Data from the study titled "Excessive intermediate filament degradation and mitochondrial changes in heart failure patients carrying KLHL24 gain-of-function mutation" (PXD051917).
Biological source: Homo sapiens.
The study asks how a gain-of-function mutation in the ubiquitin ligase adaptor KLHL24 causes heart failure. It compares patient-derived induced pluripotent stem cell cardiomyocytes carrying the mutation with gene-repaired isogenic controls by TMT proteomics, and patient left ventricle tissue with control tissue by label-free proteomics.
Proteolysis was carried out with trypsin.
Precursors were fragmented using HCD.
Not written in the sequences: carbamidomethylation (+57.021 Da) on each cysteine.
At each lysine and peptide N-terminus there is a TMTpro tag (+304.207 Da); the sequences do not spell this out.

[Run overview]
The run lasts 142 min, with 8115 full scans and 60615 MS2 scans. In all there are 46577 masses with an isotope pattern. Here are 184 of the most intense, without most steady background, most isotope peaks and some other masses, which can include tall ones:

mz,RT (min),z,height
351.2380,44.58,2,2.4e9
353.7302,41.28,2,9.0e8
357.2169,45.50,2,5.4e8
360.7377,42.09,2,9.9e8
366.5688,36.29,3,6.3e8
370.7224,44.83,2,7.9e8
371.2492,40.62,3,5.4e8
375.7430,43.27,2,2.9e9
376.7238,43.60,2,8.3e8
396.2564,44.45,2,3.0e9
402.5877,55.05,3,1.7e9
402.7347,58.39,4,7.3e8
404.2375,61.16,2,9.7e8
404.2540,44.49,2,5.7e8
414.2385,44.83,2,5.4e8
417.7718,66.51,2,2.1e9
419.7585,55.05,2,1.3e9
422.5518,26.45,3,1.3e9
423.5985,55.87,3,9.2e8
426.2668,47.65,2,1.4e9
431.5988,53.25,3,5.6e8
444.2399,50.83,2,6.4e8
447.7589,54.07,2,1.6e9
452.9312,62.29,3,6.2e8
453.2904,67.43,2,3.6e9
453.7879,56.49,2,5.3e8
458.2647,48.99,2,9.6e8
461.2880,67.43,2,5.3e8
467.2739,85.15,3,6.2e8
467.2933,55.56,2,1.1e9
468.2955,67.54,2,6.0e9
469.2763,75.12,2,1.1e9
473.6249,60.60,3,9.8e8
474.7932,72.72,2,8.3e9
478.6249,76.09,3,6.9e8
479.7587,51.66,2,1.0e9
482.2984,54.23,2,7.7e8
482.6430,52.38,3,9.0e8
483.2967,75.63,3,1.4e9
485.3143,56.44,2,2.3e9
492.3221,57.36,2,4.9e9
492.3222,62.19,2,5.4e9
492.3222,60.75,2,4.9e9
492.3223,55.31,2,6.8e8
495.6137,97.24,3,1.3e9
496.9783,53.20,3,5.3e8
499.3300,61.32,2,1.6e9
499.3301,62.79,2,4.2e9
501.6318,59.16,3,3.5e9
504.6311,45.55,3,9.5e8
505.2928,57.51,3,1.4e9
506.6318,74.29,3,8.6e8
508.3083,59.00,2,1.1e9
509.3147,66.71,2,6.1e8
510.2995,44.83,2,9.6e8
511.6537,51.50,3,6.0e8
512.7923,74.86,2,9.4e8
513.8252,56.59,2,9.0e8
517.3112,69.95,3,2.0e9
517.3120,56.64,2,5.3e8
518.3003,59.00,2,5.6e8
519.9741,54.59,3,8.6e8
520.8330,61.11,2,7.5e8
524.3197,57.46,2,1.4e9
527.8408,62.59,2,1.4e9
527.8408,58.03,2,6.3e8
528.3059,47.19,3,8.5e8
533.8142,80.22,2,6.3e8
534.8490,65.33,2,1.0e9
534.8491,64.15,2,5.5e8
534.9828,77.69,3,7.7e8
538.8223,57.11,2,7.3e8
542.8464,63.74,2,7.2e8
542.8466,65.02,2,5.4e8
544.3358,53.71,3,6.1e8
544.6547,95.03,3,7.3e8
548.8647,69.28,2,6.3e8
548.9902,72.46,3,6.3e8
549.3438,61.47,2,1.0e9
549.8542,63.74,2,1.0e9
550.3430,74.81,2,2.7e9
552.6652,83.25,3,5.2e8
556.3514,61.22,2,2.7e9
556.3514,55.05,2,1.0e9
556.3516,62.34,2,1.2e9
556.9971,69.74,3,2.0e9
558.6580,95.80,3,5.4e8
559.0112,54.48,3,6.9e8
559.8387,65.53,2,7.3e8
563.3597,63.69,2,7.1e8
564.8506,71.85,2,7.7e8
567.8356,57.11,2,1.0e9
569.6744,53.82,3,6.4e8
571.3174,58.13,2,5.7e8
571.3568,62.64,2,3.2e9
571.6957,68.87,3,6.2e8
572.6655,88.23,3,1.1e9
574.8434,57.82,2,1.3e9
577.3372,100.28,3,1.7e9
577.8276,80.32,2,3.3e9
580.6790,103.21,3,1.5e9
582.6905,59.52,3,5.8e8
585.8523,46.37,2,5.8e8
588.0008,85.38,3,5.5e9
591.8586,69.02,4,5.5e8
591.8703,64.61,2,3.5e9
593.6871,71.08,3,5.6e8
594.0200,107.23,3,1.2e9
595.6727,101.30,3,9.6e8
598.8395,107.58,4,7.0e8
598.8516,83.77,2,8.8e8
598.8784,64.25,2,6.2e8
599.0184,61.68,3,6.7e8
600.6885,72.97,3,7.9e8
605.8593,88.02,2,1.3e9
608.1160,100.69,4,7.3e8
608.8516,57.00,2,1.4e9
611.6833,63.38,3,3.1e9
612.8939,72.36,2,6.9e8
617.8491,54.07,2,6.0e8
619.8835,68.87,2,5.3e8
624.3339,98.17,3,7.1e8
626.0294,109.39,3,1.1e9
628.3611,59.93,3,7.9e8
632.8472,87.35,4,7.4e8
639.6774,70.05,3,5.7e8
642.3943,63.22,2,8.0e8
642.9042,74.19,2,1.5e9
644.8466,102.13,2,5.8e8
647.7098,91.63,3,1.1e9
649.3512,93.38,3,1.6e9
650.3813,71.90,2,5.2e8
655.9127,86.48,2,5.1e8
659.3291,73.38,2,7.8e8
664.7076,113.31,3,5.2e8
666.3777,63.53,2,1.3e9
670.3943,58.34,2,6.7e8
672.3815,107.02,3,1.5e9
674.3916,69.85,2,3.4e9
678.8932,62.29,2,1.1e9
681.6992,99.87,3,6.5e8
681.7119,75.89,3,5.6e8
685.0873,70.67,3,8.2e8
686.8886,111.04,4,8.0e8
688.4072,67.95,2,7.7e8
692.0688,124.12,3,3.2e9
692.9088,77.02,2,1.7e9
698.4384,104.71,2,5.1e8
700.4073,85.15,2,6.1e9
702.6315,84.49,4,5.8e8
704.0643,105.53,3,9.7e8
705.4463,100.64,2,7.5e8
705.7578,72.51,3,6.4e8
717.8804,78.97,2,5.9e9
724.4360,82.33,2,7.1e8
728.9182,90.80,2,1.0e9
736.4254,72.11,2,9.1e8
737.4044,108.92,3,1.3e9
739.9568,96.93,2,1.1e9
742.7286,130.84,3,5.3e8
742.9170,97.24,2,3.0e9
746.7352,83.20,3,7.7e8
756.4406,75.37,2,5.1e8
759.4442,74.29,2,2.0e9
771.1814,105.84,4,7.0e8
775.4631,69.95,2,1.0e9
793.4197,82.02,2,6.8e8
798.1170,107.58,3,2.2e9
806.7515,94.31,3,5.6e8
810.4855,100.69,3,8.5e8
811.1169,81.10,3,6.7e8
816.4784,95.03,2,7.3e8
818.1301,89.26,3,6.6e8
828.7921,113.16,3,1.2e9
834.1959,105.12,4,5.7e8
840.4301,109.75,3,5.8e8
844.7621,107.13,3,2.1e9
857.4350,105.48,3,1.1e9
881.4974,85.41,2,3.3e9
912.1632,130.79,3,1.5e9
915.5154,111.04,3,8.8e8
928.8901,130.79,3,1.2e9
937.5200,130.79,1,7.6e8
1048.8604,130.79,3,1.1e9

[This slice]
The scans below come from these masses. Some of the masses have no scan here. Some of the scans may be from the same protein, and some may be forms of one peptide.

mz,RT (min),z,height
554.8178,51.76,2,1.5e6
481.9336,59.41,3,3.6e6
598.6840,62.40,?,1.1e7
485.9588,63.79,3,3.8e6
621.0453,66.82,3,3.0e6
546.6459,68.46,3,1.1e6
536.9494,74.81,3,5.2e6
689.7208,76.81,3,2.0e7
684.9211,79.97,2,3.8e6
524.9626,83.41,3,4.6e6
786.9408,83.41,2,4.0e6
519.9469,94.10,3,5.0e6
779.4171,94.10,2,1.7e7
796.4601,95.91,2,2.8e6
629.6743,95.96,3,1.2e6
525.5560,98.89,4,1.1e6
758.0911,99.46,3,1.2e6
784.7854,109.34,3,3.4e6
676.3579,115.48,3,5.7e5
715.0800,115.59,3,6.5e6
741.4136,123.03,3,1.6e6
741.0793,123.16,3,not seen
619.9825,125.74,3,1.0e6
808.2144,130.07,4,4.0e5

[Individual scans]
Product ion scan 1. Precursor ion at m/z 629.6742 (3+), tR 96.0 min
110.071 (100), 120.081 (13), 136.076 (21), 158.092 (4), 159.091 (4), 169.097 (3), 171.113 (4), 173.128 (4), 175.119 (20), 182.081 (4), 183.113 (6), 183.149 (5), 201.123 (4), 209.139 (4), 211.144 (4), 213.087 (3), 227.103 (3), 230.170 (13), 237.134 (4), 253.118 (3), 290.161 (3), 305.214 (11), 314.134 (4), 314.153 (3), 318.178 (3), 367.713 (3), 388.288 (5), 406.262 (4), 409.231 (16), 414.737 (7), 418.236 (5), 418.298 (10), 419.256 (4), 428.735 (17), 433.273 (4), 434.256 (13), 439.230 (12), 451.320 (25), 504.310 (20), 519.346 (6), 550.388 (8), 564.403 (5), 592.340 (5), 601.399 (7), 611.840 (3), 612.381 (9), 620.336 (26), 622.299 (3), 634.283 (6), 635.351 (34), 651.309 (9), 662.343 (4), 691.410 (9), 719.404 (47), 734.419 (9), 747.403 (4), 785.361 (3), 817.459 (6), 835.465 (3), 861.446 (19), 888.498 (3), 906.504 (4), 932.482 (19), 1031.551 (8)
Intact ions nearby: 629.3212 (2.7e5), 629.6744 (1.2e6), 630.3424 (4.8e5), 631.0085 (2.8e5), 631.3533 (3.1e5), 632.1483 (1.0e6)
Suggested sequence: EWVHVAPLPDTYR
Estimated confidence: firm
From: 5-phosphohydroxy-L-lysine phospho-lyase (PHYKPL, Q8IUZ5)
Peak identities: 110.071 [imm. H]; 136.076 [imm. Y]; 158.092 [y1-NH3]; 159.091 [imm. W]; 169.097 [internal-AP]; 171.113 [internal-VA]; 175.119 [y1]; 183.149 [internal-PL-CO]; 209.139 [internal-VH-CO]; 211.144 [internal-PL]; 213.087 [internal-PD]; 237.134 [internal-VH]; 305.214 [cleaved tag]; 314.134 [internal-PDT]; 406.262 [a1]; 428.735 [b4^2]; 434.256 [b1]; 439.230 [y3]; 592.340 [a2]; 620.336 [b2]; 634.283 [y5-NH3]; 651.309 [y5]; 691.410 [a3]; 719.404 [b3]; 861.446 [y7]; 932.482 [y8]; 1031.551 [y9]

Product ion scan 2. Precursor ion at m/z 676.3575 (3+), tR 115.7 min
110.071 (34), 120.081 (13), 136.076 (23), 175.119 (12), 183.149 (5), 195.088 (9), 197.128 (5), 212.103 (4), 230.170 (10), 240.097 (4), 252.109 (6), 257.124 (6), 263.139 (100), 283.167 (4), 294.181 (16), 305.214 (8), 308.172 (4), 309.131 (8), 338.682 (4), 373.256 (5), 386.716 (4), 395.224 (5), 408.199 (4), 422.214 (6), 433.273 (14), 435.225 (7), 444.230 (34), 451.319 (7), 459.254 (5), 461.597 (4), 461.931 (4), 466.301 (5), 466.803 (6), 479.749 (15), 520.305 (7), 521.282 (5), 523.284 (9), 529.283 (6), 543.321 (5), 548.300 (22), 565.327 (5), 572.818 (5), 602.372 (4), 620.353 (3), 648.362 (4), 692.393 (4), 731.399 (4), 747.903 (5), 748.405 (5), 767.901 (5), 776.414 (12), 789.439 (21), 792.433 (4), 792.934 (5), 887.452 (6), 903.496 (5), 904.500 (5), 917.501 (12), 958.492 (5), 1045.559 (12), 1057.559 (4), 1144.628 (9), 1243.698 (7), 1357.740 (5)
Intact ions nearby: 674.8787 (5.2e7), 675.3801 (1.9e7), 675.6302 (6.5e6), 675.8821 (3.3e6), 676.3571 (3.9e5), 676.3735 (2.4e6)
Suggested sequence: SQPNMLFVEIPEYR
Estimated confidence: tentative
From: Nuclear factor of activated T-cells, cytoplasmic 2 (NFATC2, Q13469), if the peptide is right
Peak identities: 120.081 [imm. F]; 136.076 [imm. Y]; 175.119 [y1]; 305.214 [cleaved tag]; 444.230 [y7-H2O^2]; 520.305 [b2]; 731.399 [b4]; 887.452 [y7-H2O]; 958.492 [b6-NH3]

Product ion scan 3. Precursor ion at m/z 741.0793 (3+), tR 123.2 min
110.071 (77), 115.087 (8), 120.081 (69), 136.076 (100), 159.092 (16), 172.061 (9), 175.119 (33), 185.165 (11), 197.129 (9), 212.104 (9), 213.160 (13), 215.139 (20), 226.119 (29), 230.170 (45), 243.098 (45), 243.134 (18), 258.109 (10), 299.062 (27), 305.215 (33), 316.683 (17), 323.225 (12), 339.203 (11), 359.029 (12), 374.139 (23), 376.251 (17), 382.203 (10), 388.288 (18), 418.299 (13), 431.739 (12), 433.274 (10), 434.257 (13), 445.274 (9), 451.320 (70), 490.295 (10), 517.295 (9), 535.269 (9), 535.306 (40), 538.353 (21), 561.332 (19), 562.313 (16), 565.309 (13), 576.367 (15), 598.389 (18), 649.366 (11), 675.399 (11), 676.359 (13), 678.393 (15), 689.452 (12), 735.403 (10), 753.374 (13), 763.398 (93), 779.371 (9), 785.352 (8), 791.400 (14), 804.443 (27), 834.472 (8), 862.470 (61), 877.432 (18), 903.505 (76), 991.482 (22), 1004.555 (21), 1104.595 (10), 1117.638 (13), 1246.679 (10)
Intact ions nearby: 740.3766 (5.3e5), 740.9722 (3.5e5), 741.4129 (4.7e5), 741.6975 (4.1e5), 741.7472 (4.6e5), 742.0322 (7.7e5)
Suggested sequence: ETPMVLELTPQIVQYR
Estimated confidence: firm
From: Transcription termination factor 2, mitochondrial (MTERF2, Q49AM1)
Peak identities: 136.076 [imm. Y]; 175.119 [y1]; 305.215 [cleaved tag]; 339.203 [internal-PQI]; 434.257 [b1]; 517.295 [b2-H2O]; 535.306 [b2]; 565.309 [y4]; 678.393 [y5]; 735.403 [prec-NH3^3]; 763.398 [b4]; 834.472 [a5]; 862.470 [b5]; 903.505 [y7]; 1004.555 [y8]; 1104.595 [b7]; 1117.638 [y9]; 1246.679 [y10]

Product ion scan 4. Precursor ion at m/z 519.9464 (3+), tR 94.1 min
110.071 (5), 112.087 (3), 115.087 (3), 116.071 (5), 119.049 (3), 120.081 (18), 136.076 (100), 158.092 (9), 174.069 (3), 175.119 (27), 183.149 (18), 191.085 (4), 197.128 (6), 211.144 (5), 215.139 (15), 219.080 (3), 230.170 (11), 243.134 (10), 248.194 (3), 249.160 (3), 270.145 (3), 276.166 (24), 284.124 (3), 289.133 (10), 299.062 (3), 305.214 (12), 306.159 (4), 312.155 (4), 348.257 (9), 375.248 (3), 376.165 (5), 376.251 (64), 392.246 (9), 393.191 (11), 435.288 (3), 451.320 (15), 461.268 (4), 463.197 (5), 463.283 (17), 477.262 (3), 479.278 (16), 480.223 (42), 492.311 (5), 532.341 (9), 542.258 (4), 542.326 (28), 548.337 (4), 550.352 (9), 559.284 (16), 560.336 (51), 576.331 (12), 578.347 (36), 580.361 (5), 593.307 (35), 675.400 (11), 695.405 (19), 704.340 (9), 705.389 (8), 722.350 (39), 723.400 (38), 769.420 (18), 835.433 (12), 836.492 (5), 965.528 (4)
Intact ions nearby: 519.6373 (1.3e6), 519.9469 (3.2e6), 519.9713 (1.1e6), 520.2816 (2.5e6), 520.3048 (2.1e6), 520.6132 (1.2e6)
Suggested sequence: APSYLEISSMR
Estimated confidence: firm
From: General transcription factor II-I (GTF2I, P78347)
Peak identities: 112.087 [imm. R-NH3]; 136.076 [imm. Y]; 158.092 [y1-NH3]; 175.119 [y1]; 191.085 [internal-SM-CO]; 215.139 [internal-LE-CO]; 219.080 [internal-SM]; 243.134 [internal-LE]; 289.133 [y2-NH3]; 305.214 [cleaved tag]; 306.159 [y2]; 348.257 [a1]; 376.165 [y3-NH3]; 376.251 [b1]; 393.191 [y3]; 463.197 [y4-NH3]; 480.223 [y4]; 532.341 [a3]; 542.326 [b3-H2O]; 560.336 [b3]; 593.307 [y5]; 695.405 [a4]; 704.340 [y6-H2O]; 705.389 [b4-H2O]; 722.350 [y6]; 723.400 [b4]; 835.433 [y7]; 965.528 [b6]

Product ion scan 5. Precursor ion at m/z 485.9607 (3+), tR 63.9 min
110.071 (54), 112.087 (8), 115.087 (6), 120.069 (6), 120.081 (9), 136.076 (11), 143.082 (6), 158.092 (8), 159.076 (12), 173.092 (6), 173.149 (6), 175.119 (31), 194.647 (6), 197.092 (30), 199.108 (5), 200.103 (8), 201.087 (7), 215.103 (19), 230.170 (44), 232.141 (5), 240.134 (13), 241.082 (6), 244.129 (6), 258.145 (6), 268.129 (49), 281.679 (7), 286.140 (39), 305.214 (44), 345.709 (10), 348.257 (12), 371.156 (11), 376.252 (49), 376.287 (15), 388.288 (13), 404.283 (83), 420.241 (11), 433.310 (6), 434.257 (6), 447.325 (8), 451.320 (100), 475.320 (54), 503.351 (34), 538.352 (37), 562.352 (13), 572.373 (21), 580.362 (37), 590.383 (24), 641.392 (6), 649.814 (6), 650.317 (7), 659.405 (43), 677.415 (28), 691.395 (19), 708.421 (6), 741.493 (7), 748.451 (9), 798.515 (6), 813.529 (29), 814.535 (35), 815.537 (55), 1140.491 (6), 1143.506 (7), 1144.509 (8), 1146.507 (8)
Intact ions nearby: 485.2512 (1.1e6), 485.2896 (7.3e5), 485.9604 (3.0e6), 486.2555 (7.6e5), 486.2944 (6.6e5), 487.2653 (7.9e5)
Suggested sequence: VVSSAQEK
Estimated confidence: firm
From: 5-phosphohydroxy-L-lysine phospho-lyase (PHYKPL, Q8IUZ5)
Peak identities: 281.679 [y2-H2O^2]; 305.214 [cleaved tag]; 345.709 [y3-H2O^2]; 376.287 [a1]; 404.283 [b1]; 433.310 [y1-H2O]; 451.320 [y1]; 503.351 [b2]; 562.352 [y2-H2O]; 572.373 [b3-H2O]; 580.362 [y2]; 590.383 [b3]; 659.405 [b4-H2O]; 677.415 [b4]; 691.395 [y3-NH3]; 708.421 [y3]; 748.451 [b5]

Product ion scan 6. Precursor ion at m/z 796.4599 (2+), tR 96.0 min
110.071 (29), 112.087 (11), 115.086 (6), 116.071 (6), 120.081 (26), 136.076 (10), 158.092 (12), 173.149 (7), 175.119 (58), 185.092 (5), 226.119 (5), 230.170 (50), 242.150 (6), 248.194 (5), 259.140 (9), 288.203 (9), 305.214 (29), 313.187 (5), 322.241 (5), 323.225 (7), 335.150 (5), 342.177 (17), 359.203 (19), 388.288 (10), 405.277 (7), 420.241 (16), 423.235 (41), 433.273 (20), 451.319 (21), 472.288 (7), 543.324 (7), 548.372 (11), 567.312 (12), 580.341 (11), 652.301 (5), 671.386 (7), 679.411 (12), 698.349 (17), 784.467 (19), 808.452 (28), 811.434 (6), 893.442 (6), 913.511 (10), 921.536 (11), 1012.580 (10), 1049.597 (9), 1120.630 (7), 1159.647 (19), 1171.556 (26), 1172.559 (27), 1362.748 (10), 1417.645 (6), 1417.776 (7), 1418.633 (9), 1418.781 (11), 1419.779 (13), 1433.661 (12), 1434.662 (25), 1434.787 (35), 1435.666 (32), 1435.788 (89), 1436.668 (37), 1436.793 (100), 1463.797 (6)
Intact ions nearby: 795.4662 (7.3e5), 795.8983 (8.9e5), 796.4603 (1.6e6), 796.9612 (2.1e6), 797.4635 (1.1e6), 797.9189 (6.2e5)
Suggested sequence: QFVEIQALPSR
Estimated confidence: firm
From: Leucine-rich repeat LGI family member 2 (LGI2, Q8N0V4)
Peak identities: 112.087 [imm. R-NH3]; 120.081 [imm. F]; 158.092 [y1-NH3]; 175.119 [y1]; 305.214 [cleaved tag]; 313.187 [internal-IQA]; 342.177 [y3-NH3]; 359.203 [y3]; 405.277 [a1]; 433.273 [b1]; 472.288 [y4]; 543.324 [y5]; 580.341 [b2]; 671.386 [y6]; 679.411 [b3]; 784.467 [y7]; 808.452 [b4]; 913.511 [y8]; 921.536 [b5]; 1012.580 [y9]; 1049.597 [b6]; 1120.630 [b7]; 1159.647 [y10]
Likely co-fragmented peptide: DFMIQGGDFTR (2+, m/z 795.90): 423.235 [y3]; 567.312 [b2]; 652.301 [y6]; 698.349 [b3]; 811.434 [b4]; 893.442 [y8]; 1171.556 [y10]

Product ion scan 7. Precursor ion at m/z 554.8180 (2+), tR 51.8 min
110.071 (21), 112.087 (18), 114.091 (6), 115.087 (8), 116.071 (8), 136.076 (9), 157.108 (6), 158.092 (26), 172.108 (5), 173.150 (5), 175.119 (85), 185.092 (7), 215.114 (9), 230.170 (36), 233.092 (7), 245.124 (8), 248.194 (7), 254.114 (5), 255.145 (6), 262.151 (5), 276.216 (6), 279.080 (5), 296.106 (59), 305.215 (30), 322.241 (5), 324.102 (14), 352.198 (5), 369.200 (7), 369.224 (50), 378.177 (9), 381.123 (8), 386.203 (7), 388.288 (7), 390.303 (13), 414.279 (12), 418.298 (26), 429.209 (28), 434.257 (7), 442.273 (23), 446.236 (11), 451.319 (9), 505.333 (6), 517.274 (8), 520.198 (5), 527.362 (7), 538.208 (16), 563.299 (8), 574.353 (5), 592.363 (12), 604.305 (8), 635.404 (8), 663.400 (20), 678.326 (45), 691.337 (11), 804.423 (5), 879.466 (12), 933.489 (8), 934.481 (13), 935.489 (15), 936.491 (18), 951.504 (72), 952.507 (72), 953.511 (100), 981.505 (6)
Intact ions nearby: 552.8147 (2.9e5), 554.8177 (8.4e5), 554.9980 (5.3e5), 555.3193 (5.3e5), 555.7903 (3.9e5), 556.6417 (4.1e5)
Suggested sequence: LSSAPSSR
Estimated confidence: firm
From: Zinc finger matrin-type protein 5 (ZMAT5, Q9UDW3)
Peak identities: 112.087 [imm. R-NH3]; 157.108 [y1-H2O]; 158.092 [y1-NH3]; 175.119 [y1]; 245.124 [y2-NH3]; 262.151 [y2]; 305.215 [cleaved tag]; 390.303 [a1]; 418.298 [b1]; 429.209 [y4-NH3]; 446.236 [y4]; 505.333 [b2]; 517.274 [y5]; 574.353 [b3-H2O]; 592.363 [b3]; 604.305 [y6]; 635.404 [a4]; 663.400 [b4]; 691.337 [y7]

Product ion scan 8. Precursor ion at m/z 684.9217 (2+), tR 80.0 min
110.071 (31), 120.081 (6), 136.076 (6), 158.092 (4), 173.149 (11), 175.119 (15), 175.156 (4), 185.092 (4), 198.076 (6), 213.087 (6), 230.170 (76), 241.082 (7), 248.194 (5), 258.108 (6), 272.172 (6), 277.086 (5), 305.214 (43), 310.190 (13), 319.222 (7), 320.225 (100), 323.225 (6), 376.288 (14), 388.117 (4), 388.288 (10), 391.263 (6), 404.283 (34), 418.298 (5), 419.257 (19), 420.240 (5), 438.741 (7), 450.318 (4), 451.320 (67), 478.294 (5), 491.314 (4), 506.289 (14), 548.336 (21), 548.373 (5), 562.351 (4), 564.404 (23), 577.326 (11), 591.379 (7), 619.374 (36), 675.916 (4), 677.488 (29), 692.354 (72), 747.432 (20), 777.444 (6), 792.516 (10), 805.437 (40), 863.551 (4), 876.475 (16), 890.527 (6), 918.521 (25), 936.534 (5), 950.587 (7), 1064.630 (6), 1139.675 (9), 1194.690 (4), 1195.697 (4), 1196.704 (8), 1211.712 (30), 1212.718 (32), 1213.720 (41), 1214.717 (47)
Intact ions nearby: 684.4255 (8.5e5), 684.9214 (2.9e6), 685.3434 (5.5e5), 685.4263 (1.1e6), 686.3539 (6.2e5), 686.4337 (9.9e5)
Suggested sequence: NSEGLLK
Estimated confidence: tentative
From: Beclin 1-associated autophagy-related key regulator (ATG14, Q6ZNE5), if the peptide is right
Peak identities: 305.214 [cleaved tag]; 391.263 [a1]; 419.257 [b1]; 451.320 [y1]; 478.294 [a2]; 506.289 [b2]; 564.404 [y2]; 675.916 [prec-H2O^2]; 677.488 [y3]; 692.354 [b4]; 777.444 [a5]; 805.437 [b5]; 863.551 [y5]; 890.527 [a6]; 918.521 [b6]; 950.587 [y6]

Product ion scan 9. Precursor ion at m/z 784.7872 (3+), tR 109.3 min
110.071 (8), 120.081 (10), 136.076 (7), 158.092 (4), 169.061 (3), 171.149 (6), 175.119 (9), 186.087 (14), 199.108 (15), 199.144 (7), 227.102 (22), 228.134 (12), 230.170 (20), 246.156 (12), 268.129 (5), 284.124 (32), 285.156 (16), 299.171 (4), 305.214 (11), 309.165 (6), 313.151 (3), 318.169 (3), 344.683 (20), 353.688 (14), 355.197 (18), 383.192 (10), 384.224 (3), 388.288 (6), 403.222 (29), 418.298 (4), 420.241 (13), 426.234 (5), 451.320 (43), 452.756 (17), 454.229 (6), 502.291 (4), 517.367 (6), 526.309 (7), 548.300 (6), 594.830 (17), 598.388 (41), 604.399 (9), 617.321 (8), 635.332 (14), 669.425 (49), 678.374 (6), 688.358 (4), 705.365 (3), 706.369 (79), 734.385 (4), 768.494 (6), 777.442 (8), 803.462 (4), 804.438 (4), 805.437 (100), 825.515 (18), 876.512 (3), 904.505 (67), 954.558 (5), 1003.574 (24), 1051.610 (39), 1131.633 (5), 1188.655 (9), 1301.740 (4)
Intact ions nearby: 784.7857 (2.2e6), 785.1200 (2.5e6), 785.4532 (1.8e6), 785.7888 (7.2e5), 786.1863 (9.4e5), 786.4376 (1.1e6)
Suggested sequence: DQSAVVVQGLPEGVAFK
Estimated confidence: firm
From: General transcription factor II-I (GTF2I, P78347)
Peak identities: 120.081 [imm. F]; 158.092 [internal-QG-CO]; 171.149 [internal-VV-CO]; 186.087 [internal-QG]; 199.108 [internal-PE-CO]; 199.144 [internal-VV]; 227.102 [internal-PE]; 228.134 [internal-VQ]; 284.124 [internal-PEG]; 285.156 [internal-VQG]; 299.171 [internal-QGL]; 305.214 [cleaved tag]; 383.192 [internal-PEGV]; 384.224 [internal-VVQG]; 420.241 [b1]; 451.320 [y1]; 454.229 [internal-PEGVA]; 526.309 [y7^2]; 548.300 [b2]; 598.388 [y2]; 617.321 [b3-H2O]; 635.332 [b3]; 669.425 [y3]; 678.374 [a4]; 688.358 [b4-H2O]; 706.369 [b4]; 768.494 [y4]; 777.442 [a5]; 805.437 [b5]; 825.515 [y5]; 876.512 [a6]; 904.505 [b6]; 954.558 [y6]; 1003.574 [b7]; 1051.610 [y7]; 1131.633 [b8]; 1188.655 [b9]; 1301.740 [b10]

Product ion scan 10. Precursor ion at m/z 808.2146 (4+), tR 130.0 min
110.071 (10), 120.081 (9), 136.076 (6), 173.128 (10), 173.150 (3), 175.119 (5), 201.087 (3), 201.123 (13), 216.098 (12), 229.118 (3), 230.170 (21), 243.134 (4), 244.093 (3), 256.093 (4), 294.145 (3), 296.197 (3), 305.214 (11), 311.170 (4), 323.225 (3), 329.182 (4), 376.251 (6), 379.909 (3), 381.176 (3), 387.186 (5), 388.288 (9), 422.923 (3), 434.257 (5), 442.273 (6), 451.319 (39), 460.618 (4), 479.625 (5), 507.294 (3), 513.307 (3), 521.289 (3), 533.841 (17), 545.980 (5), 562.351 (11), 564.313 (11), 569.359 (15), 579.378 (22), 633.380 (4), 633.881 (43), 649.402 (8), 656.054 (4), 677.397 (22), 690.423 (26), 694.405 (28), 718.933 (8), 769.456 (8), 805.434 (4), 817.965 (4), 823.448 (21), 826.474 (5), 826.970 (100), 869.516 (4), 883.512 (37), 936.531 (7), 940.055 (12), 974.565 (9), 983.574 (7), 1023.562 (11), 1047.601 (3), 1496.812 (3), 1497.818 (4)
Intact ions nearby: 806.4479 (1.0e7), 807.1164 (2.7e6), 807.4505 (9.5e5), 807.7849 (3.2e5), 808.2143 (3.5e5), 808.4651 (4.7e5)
Suggested sequence: ESLKAELGTDLLSQLSLEDQK
Estimated confidence: firm
From: Structural maintenance of chromosomes protein 3 (SMC3, Q9UQE7)
Peak identities: 173.128 [internal-SL-CO]; 201.087 [internal-AE]; 201.123 [internal-SL]; 216.098 [internal-SQ]; 229.118 [internal-DL]; 243.134 [internal-EL]; 244.093 [internal-DQ]; 305.214 [cleaved tag]; 311.170 [internal-LSQ-H2O]; 329.182 [internal-LSQ]; 387.186 [internal-LGTD]; 434.257 [b1]; 451.319 [y1]; 521.289 [b2]; 533.841 [b4^2]; 562.351 [y2-NH3]; 569.359 [b5^2]; 579.378 [y2]; 633.881 [b6^2]; 690.423 [b7^2]; 694.405 [y3]; 718.933 [b8^2]; 769.456 [b9^2]; 805.434 [y4-H2O]; 817.965 [b10-H2O^2]; 823.448 [y4]; 826.970 [b10^2]; 883.512 [b11^2]; 936.531 [y5]; 940.055 [b12^2]; 974.565 [b13-H2O^2]; 983.574 [b13^2]; 1023.562 [y6]; 1047.601 [b14^2]

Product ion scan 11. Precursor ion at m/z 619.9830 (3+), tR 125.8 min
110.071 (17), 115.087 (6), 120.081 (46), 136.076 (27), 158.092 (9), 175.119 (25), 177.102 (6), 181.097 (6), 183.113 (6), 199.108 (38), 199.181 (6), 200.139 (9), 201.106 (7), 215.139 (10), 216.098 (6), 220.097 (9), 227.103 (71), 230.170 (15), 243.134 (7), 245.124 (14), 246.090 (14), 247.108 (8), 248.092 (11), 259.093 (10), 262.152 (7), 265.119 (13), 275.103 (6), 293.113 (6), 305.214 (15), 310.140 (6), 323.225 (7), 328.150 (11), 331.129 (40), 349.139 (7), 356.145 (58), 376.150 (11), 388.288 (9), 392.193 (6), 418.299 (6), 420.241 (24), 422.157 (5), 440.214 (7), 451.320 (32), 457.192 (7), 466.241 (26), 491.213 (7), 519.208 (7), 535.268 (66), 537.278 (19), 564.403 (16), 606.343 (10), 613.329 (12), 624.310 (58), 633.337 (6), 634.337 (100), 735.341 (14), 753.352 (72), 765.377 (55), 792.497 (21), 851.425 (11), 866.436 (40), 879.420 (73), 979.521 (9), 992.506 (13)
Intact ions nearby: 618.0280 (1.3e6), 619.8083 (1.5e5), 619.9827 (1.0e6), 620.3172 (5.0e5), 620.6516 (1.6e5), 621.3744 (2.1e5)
Suggested sequence: N(deam)DVMNLLESAGFSR
Estimated confidence: firm
From: Structural maintenance of chromosomes protein 3 (SMC3, Q9UQE7)
Peak identities: 120.081 [imm. F]; 158.092 [y1-NH3]; 175.119 [y1]; 215.139 [internal-LE-CO]; 216.098 [internal-SAG]; 243.134 [internal-LE]; 245.124 [y2-NH3]; 246.090 [internal-MN]; 262.152 [y2]; 305.214 [cleaved tag]; 392.193 [y3-NH3]; 420.241 [b1]; 466.241 [y4]; 535.268 [b2]; 537.278 [y5]; 606.343 [a3]; 624.310 [y6]; 634.337 [b3]; 735.341 [y7-H2O]; 753.352 [y7]; 765.377 [b4]; 851.425 [a5]; 866.436 [y8]; 879.420 [b5]; 979.521 [y9]; 992.506 [b6]

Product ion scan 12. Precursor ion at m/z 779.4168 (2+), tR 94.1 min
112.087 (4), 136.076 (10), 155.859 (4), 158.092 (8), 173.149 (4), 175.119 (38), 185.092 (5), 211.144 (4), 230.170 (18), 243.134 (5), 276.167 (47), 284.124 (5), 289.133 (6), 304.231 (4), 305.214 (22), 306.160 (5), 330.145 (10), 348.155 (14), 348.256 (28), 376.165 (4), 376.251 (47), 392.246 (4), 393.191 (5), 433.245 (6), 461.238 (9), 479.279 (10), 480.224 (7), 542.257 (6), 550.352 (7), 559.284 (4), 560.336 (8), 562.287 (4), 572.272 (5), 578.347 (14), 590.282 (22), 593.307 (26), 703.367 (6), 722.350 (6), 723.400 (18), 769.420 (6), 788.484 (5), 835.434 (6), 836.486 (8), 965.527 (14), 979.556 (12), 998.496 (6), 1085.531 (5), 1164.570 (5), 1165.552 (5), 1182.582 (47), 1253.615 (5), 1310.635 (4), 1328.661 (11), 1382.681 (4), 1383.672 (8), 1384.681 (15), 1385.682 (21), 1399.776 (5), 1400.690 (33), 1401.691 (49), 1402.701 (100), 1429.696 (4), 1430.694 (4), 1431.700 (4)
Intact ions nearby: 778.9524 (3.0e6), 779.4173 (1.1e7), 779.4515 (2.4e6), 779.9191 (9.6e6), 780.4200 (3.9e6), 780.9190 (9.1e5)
The same neutral mass as scan 4, in a different charge state and at about the same time. The peaks in common include that scan's b6, y1, y2, y3, y4, y5, y6 and y7.
Suggested sequence: APSYLEISSMR
Estimated confidence: firm
From: General transcription factor II-I (GTF2I, P78347)
Peak identities: 112.087 [imm. R-NH3]; 136.076 [imm. Y]; 158.092 [y1-NH3]; 175.119 [y1]; 289.133 [y2-NH3]; 305.214 [cleaved tag]; 306.160 [y2]; 330.145 [internal-PSY-H2O]; 348.155 [internal-PSY]; 348.256 [a1]; 376.165 [y3-NH3]; 376.251 [b1]; 393.191 [y3]; 461.238 [internal-PSYL]; 480.224 [y4]; 560.336 [b3]; 590.282 [internal-PSYLE]; 593.307 [y5]; 703.367 [internal-PSYLEI]; 722.350 [y6]; 723.400 [b4]; 835.434 [y7]; 836.486 [b5]; 965.527 [b6]; 998.496 [y8]; 1085.531 [y9]; 1164.570 [y10-H2O]; 1165.552 [y10-NH3]; 1182.582 [y10]
Likely co-fragmented peptide: SSVPIPIPADTR (2+, m/z 778.95): 276.167 [y2]; 479.279 [b2]; 559.284 [y5]; 578.347 [b3]; 769.420 [y7]; 788.484 [b5]; 979.556 [y9]

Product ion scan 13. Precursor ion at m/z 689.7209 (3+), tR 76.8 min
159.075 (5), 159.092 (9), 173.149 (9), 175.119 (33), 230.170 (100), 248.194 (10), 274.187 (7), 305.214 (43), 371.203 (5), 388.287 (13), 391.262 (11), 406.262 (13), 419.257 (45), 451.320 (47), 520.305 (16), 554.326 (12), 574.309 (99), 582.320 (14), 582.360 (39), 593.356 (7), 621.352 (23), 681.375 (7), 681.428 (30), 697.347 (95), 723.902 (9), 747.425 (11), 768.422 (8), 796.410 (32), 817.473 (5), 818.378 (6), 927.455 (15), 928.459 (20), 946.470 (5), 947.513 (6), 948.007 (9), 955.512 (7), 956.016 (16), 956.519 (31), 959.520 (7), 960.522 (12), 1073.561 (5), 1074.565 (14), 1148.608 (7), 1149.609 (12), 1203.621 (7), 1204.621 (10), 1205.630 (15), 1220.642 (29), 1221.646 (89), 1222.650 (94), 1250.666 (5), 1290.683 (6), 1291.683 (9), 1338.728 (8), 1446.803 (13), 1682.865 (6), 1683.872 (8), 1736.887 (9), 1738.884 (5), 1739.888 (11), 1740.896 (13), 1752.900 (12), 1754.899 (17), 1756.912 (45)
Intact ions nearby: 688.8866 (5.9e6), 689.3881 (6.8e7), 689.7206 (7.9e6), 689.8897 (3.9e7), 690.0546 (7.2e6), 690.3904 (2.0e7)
Suggested sequence: TNTPVKEDWNVR
Estimated confidence: firm
From: General transcription factor II-I (GTF2I, P78347)
Peak identities: 159.092 [imm. W]; 175.119 [y1]; 274.187 [y2]; 305.214 [cleaved tag]; 371.203 [y3-NH3]; 406.262 [b1]; 520.305 [b2]; 574.309 [y4]; 593.356 [a3]; 621.352 [b3]; 723.902 [y9^2]; 747.425 [b8^2]; 817.473 [b5]; 818.378 [y6]; 1446.803 [y9]

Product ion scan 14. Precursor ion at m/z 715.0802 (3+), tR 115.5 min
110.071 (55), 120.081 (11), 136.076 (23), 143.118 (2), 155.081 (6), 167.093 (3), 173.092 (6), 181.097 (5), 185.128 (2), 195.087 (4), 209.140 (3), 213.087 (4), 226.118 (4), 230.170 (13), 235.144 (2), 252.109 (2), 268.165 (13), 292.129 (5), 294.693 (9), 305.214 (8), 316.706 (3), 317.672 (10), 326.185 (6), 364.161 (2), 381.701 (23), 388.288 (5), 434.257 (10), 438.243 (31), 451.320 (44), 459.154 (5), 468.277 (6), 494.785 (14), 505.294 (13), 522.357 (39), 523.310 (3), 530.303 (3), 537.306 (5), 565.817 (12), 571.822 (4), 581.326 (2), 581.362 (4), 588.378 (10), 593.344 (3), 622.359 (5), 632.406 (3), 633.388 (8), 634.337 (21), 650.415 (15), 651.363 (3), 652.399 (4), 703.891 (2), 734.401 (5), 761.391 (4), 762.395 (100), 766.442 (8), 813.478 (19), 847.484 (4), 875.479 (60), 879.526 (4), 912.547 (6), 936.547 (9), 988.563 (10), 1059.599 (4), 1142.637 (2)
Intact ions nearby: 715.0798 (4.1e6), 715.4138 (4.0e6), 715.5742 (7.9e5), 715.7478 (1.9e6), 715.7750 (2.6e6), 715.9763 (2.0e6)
Suggested sequence: EAEQILATAVYQAK
Estimated confidence: firm
From: Mediator of RNA polymerase II transcription subunit 4 (MED4, Q9NPJ6)
Peak identities: 136.076 [imm. Y]; 155.081 [internal-AT-H2O]; 173.092 [internal-AT]; 185.128 [internal-LA]; 292.129 [internal-YQ]; 305.214 [cleaved tag]; 434.257 [b1]; 451.320 [y1]; 505.294 [b2]; 522.357 [y2]; 632.406 [y3-H2O]; 633.388 [y3-NH3]; 634.337 [b3]; 650.415 [y3]; 734.401 [a4]; 762.395 [b4]; 813.478 [y4]; 847.484 [a5]; 875.479 [b5]; 912.547 [y5]; 988.563 [b6]; 1059.599 [b7]; 1142.637 [b8-H2O]
Likely co-fragmented peptide: YIANLGHGLYPDMDPEHVGAFVDAVHK (5+, m/z 715.57): 581.362 [b2]; 588.378 [y2]; 652.399 [b3]; 766.442 [b4]; 879.526 [b5]; 936.547 [b6]

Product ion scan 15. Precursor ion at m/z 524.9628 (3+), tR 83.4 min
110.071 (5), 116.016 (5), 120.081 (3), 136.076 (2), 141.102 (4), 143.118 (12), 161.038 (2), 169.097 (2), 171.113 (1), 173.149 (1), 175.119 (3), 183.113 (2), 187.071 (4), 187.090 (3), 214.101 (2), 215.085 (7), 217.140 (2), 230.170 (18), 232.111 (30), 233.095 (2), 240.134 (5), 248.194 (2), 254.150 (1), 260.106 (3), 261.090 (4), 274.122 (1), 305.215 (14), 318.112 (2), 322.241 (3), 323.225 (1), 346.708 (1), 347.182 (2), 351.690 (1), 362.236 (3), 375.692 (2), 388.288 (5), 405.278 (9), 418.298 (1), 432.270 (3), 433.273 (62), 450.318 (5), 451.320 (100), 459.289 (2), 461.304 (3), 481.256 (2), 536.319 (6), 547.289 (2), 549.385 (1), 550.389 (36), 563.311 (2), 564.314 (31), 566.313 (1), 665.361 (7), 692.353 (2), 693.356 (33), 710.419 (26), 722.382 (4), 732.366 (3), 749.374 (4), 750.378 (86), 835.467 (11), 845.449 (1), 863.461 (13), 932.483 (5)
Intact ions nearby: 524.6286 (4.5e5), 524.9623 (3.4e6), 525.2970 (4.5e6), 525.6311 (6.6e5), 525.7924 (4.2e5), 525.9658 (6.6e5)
Suggested sequence: QMEGICVK
Estimated confidence: firm
From: Protein disulfide isomerase CRELD1 (CRELD1, Q96HD1)
Peak identities: 143.118 [internal-GI-CO]; 171.113 [internal-GI]; 187.071 [internal-EG]; 232.111 [internal-CV-CO]; 233.095 [internal-ME-CO]; 260.106 [internal-CV]; 261.090 [internal-ME]; 274.122 [internal-IC]; 305.215 [cleaved tag]; 318.112 [internal-MEG]; 405.278 [a1]; 433.273 [b1]; 451.320 [y1]; 536.319 [a2]; 547.289 [b2-NH3]; 550.389 [y2]; 564.314 [b2]; 665.361 [a3]; 693.356 [b3]; 710.419 [y3]; 722.382 [a4]; 732.366 [b4-H2O]; 750.378 [b4]; 835.467 [a5]; 845.449 [b5-H2O]; 863.461 [b5]

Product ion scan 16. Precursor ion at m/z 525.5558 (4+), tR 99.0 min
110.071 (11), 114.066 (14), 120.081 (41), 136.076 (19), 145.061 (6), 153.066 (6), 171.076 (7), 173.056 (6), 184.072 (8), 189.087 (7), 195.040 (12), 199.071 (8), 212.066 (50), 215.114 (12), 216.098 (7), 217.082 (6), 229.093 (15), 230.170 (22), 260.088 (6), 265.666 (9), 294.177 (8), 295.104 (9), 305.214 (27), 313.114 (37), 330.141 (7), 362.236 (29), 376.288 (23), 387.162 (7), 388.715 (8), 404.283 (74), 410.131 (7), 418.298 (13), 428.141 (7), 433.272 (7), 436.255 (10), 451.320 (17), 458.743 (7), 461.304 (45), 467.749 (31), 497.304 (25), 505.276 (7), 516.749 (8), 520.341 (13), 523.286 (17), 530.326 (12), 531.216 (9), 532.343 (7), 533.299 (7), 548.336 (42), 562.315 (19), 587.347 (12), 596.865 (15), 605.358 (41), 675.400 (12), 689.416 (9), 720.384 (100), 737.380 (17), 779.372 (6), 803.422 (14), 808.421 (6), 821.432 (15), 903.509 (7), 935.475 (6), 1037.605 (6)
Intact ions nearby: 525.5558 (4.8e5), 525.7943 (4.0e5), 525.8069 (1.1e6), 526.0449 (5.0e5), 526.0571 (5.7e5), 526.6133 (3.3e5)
Suggested sequence: MSVDAVEIETLRK
Estimated confidence: good
From: General transcription factor II-I (GTF2I, P78347)
Peak identities: 305.214 [cleaved tag]; 436.255 [b1]; 451.320 [y1]; 505.276 [b2-H2O]; 523.286 [b2]; 532.343 [y6^2]; 596.865 [y7^2]; 737.380 [b4]; 808.421 [b5]

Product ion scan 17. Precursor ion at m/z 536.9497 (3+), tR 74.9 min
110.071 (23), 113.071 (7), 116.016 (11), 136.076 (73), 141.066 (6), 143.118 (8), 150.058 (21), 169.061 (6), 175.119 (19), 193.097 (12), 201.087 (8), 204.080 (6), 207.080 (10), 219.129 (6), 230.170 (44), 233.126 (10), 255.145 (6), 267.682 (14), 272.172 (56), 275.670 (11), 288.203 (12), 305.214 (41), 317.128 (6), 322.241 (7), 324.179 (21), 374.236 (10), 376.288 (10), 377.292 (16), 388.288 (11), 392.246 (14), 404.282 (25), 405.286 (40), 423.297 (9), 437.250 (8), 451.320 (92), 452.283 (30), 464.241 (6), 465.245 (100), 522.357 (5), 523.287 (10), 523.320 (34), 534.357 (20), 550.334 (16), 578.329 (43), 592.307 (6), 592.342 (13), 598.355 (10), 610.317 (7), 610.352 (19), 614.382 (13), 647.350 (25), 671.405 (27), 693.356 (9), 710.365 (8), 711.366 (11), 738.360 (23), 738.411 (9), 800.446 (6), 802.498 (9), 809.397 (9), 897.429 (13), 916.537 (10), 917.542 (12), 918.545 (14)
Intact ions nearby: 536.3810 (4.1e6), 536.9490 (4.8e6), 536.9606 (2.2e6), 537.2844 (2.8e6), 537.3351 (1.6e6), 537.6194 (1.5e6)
Suggested sequence: CICAEGYK
Estimated confidence: firm
From: Protein disulfide isomerase CRELD1 (CRELD1, Q96HD1)
Peak identities: 136.076 [imm. Y]; 305.214 [cleaved tag]; 437.250 [a1]; 451.320 [y1]; 465.245 [b1]; 550.334 [a2]; 578.329 [b2]; 614.382 [y2]; 671.405 [y3]; 710.365 [a3]; 738.360 [b3]; 800.446 [y4]; 809.397 [b4]

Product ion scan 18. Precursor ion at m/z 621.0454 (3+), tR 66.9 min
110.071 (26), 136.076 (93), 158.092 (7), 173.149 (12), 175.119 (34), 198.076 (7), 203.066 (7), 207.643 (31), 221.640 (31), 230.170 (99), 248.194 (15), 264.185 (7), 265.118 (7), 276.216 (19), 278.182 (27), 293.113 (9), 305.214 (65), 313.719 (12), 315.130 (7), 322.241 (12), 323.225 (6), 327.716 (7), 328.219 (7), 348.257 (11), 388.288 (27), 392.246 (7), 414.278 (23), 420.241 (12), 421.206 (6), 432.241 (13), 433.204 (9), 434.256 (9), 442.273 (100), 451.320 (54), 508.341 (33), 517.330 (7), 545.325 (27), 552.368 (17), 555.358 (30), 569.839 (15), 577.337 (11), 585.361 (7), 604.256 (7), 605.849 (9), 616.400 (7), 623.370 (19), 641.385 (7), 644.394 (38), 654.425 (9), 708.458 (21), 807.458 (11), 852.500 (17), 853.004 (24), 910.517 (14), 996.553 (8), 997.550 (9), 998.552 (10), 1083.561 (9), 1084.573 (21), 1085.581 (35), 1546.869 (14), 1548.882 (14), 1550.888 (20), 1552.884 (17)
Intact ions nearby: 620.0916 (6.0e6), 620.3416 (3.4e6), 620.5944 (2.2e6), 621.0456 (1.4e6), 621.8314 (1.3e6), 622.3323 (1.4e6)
Suggested sequence: DKVSDGVTK
Estimated confidence: good
From: Microtubule-associated protein 2 (MAP2, P11137)
Peak identities: 305.214 [cleaved tag]; 392.246 [a1]; 420.241 [b1]; 451.320 [y1]; 552.368 [y2]; 577.337 [b5^2]; 605.849 [b6^2]; 708.458 [y4]; 910.517 [y6]

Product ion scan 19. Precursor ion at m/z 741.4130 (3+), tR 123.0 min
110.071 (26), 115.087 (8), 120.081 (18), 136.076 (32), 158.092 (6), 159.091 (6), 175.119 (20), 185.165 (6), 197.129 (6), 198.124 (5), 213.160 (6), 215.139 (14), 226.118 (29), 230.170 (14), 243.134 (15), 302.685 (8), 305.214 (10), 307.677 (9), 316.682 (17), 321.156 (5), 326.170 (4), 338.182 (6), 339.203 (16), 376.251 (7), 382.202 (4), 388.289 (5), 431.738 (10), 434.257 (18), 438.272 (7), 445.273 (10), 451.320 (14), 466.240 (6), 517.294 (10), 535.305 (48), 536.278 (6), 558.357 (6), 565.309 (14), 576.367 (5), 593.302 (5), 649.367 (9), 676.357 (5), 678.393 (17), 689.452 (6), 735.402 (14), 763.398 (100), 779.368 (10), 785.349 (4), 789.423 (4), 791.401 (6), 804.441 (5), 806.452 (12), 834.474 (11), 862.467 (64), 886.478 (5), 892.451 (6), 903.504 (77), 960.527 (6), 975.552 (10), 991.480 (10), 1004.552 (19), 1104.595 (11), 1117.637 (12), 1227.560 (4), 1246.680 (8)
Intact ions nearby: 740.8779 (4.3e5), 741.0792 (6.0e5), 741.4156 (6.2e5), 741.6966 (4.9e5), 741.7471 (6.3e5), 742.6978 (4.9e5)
Suggested sequence: ETPMVLELTPQIVQYR as its M+1 isotope
Estimated confidence: firm
From: Transcription termination factor 2, mitochondrial (MTERF2, Q49AM1)
Peak identities: 136.076 [imm. Y]; 158.092 [y1-NH3]; 175.119 [y1]; 185.165 [internal-VL-CO]; 197.129 [internal-LT-H2O]; 198.124 [internal-PQ-CO]; 213.160 [internal-VL]; 215.139 [internal-LT]; 226.118 [internal-PQ]; 243.134 [internal-LE]; 305.214 [cleaved tag]; 321.156 [y2-NH3]; 338.182 [y2]; 339.203 [internal-PQI]; 434.257 [b1]; 438.272 [internal-PQIV]; 466.240 [y3]; 517.294 [b2-H2O]; 535.305 [b2]; 565.309 [y4]; 678.393 [y5]; 735.402 [prec-NH3^3]; 763.398 [b4]; 789.423 [y6-NH3]; 806.452 [y6]; 834.474 [a5]; 862.467 [b5]; 886.478 [y7-NH3]; 903.504 [y7]; 975.552 [b6]; 1004.552 [y8]; 1104.595 [b7]; 1117.637 [y9]; 1246.680 [y10]

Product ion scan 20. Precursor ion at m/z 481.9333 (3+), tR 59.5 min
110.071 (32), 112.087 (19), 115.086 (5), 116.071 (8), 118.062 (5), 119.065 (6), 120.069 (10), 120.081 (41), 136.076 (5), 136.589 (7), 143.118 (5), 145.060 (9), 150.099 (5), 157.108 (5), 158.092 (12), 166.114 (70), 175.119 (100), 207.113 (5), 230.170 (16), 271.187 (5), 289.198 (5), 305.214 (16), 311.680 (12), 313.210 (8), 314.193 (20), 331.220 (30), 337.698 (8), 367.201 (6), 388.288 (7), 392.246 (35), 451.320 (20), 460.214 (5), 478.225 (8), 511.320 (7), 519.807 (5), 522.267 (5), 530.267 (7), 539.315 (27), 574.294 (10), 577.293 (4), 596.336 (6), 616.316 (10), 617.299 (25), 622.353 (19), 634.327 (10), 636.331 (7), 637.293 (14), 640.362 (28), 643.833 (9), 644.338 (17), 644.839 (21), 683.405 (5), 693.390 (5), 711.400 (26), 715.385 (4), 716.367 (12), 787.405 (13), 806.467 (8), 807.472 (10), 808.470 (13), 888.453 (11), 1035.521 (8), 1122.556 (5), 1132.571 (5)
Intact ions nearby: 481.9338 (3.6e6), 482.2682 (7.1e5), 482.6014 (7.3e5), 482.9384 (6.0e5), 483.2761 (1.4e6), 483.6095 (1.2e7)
Suggested sequence: SFTAVSTDRR
Estimated confidence: firm
From: Leucine-rich repeat LGI family member 2 (LGI2, Q8N0V4)
Peak identities: 112.087 [imm. R-NH3]; 120.081 [imm. F]; 157.108 [y1-H2O]; 158.092 [y1-NH3]; 166.114 [y2^2]; 175.119 [y1]; 305.214 [cleaved tag]; 313.210 [y2-H2O]; 314.193 [y2-NH3]; 331.220 [y2]; 367.201 [y6^2]; 392.246 [b1]; 460.214 [internal-STDR]; 511.320 [a2]; 530.267 [y4-NH3]; 539.315 [b2]; 616.316 [y5-H2O]; 617.299 [y5-NH3]; 622.353 [b3-H2O]; 634.327 [y5]; 640.362 [b3]; 683.405 [a4]; 693.390 [b4-H2O]; 711.400 [b4]; 715.385 [y6-H2O]; 716.367 [y6-NH3]; 787.405 [y7-NH3]; 888.453 [y8-NH3]; 1035.521 [y9-NH3]

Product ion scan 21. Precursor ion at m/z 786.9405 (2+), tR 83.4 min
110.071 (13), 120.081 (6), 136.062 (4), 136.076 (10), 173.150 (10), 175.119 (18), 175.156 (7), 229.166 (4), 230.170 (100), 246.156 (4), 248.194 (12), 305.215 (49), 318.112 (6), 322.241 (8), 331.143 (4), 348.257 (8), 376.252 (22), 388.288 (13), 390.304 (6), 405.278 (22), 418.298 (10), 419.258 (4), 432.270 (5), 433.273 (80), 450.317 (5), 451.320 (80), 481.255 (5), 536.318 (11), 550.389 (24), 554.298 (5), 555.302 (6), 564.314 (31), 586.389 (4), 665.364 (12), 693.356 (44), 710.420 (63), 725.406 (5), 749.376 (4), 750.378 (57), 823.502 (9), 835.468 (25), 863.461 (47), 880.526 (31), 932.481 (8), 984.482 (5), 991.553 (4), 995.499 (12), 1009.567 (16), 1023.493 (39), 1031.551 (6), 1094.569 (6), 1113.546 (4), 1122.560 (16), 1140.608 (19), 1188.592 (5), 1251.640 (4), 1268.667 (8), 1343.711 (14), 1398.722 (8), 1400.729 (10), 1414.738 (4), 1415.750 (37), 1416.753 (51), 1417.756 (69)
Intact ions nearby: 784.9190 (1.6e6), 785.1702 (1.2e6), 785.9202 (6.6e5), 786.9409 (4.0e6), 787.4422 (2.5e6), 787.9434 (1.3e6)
Same neutral mass as scan 15, at another charge and at about the same time. Recurring here: that scan's b1, b2, b3, b4, b5, y1, y2 and y3.
Suggested sequence: QMEGICVK
Estimated confidence: firm
From: Protein disulfide isomerase CRELD1 (CRELD1, Q96HD1)
Peak identities: 305.215 [cleaved tag]; 318.112 [internal-MEG]; 331.143 [internal-GIC]; 405.278 [a1]; 433.273 [b1]; 451.320 [y1]; 536.318 [a2]; 550.389 [y2]; 564.314 [b2]; 665.364 [a3]; 693.356 [b3]; 710.420 [y3]; 750.378 [b4]; 823.502 [y4]; 835.468 [a5]; 863.461 [b5]; 880.526 [y5]; 991.553 [y6-H2O]; 995.499 [a6]; 1009.567 [y6]; 1023.493 [b6]; 1094.569 [a7]; 1122.560 [b7]; 1140.608 [y7]

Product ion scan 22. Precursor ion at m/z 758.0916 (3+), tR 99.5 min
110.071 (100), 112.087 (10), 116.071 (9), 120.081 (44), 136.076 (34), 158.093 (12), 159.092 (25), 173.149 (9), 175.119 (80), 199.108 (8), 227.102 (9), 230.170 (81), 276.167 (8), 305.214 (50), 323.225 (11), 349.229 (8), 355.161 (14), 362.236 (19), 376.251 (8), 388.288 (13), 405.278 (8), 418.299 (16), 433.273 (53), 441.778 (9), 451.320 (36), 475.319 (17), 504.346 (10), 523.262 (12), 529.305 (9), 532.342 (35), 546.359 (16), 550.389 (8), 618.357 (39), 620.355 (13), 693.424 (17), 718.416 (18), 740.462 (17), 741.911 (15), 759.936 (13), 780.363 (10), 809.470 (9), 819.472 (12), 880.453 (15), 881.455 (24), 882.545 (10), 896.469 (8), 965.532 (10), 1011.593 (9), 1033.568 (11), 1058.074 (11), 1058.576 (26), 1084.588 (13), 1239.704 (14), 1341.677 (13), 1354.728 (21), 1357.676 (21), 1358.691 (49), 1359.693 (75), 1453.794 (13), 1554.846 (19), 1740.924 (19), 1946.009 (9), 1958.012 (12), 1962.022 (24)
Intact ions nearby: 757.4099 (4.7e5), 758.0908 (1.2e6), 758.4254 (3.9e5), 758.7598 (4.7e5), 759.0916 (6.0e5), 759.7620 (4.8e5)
Suggested sequence: GAVWTVDEVEFQKR
Estimated confidence: firm
From: Forkhead box protein P1 (FOXP1, Q9H334)
Peak identities: 112.087 [imm. R-NH3]; 120.081 [imm. F]; 158.093 [y1-NH3]; 159.092 [imm. W]; 175.119 [y1]; 305.214 [cleaved tag]; 362.236 [b1]; 405.278 [a2]; 433.273 [b2]; 441.778 [y4^2]; 504.346 [a3]; 532.342 [b3]; 620.355 [y7^2]; 718.416 [b4]; 819.472 [b5]; 882.545 [y4]; 1011.593 [y5]; 1033.568 [b7]; 1239.704 [y7]; 1354.728 [y8]; 1453.794 [y9]; 1554.846 [y10]; 1740.924 [y11]

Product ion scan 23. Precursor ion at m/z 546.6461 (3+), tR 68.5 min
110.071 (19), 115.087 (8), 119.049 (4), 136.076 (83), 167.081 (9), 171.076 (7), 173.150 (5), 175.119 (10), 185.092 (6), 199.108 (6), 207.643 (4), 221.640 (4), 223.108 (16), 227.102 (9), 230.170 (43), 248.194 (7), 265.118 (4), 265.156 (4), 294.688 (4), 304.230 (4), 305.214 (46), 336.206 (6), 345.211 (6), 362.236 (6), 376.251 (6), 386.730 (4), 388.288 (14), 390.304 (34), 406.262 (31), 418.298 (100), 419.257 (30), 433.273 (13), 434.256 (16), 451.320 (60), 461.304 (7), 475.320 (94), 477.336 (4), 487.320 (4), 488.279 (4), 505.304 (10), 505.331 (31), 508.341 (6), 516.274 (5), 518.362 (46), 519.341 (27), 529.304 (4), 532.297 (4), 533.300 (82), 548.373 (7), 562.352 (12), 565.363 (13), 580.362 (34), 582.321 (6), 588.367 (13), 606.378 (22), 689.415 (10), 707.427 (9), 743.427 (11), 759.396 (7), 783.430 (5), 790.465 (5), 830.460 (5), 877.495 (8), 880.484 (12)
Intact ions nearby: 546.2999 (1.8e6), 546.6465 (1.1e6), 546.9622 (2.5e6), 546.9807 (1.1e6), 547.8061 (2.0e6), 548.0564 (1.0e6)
Suggested sequence: TVTTTSYEK
Estimated confidence: firm
From: Nuclear factor of activated T-cells, cytoplasmic 2 (NFATC2, Q13469)
Peak identities: 136.076 [imm. Y]; 305.214 [cleaved tag]; 406.262 [b1]; 451.320 [y1]; 477.336 [a2]; 487.320 [b2-H2O]; 505.331 [b2]; 562.352 [y2-H2O]; 580.362 [y2]; 588.367 [b3-H2O]; 606.378 [b3]; 689.415 [b4-H2O]; 707.427 [b4]; 743.427 [y3]; 790.465 [b5-H2O]; 830.460 [y4]; 877.495 [b6-H2O]

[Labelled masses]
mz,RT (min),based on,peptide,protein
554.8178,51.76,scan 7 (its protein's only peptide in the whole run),LSSAPSSR,ZMAT5 (rests on one peptide)
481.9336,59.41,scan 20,SFTAVSTDRR,LGI2
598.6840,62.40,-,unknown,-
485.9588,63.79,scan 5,VVSSAQEK,PHYKPL
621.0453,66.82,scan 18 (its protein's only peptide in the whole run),DKVSDGVTK,MAP2 (rests on one peptide)
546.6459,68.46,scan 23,TVTTTSYEK,NFATC2
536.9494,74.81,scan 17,CICAEGYK,CRELD1
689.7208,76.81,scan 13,TNTPVKEDWNVR,GTF2I
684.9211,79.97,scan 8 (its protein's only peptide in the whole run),NSEGLLK (uncertain),"ATG14, if the peptide is right (rests on one peptide)"
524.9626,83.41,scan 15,QMEGICVK,CRELD1
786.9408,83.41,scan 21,QMEGICVK,CRELD1
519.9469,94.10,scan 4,APSYLEISSMR,GTF2I
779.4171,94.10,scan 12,APSYLEISSMR,GTF2I
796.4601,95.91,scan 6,QFVEIQALPSR,LGI2
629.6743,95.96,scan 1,EWVHVAPLPDTYR,PHYKPL
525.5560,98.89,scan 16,MSVDAVEIETLRK,GTF2I
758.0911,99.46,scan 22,GAVWTVDEVEFQKR,FOXP1
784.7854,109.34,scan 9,DQSAVVVQGLPEGVAFK,GTF2I
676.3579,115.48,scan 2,SQPNMLFVEIPEYR (only a guess),"NFATC2, if the peptide is right"
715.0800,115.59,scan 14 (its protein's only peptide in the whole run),EAEQILATAVYQAK,MED4 (rests on one peptide)
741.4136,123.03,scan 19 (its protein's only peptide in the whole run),ETPMVLELTPQIVQYR as its M+1 isotope,MTERF2 (rests on one peptide)
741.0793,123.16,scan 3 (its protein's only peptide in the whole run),ETPMVLELTPQIVQYR,MTERF2 (rests on one peptide)
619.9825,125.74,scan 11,N(deam)DVMNLLESAGFSR,SMC3
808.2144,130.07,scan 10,ESLKAELGTDLLSQLSLEDQK,SMC3

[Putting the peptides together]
- Scans 1 and 5: 2 peptides of 5-phosphohydroxy-L-lysine phospho-lyase (PHYKPL, Q8IUZ5). These scans cover residues 163-175 and 196-203 of its 450 residues.
- Scans 4, 9, 12, 13 and 16: 4 peptides of General transcription factor II-I (GTF2I, P78347). These scans cover residues 102-114, 144-160, 556-567 and 917-927 of its 998 residues.
- Scans 6 and 20: 2 peptides of Leucine-rich repeat LGI family member 2 (LGI2, Q8N0V4). These scans cover residues 452-462 and 512-521 of its 545 residues.
- Scans 10 and 11: 2 peptides of Structural maintenance of chromosomes protein 3 (SMC3, Q9UQE7). These scans cover residues 119-132 and 775-795 of its 1217 residues.
- Scans 15, 17 and 21: 2 peptides of Protein disulfide isomerase CRELD1 (CRELD1, Q96HD1). These scans cover residues 330-345 of its 420 residues.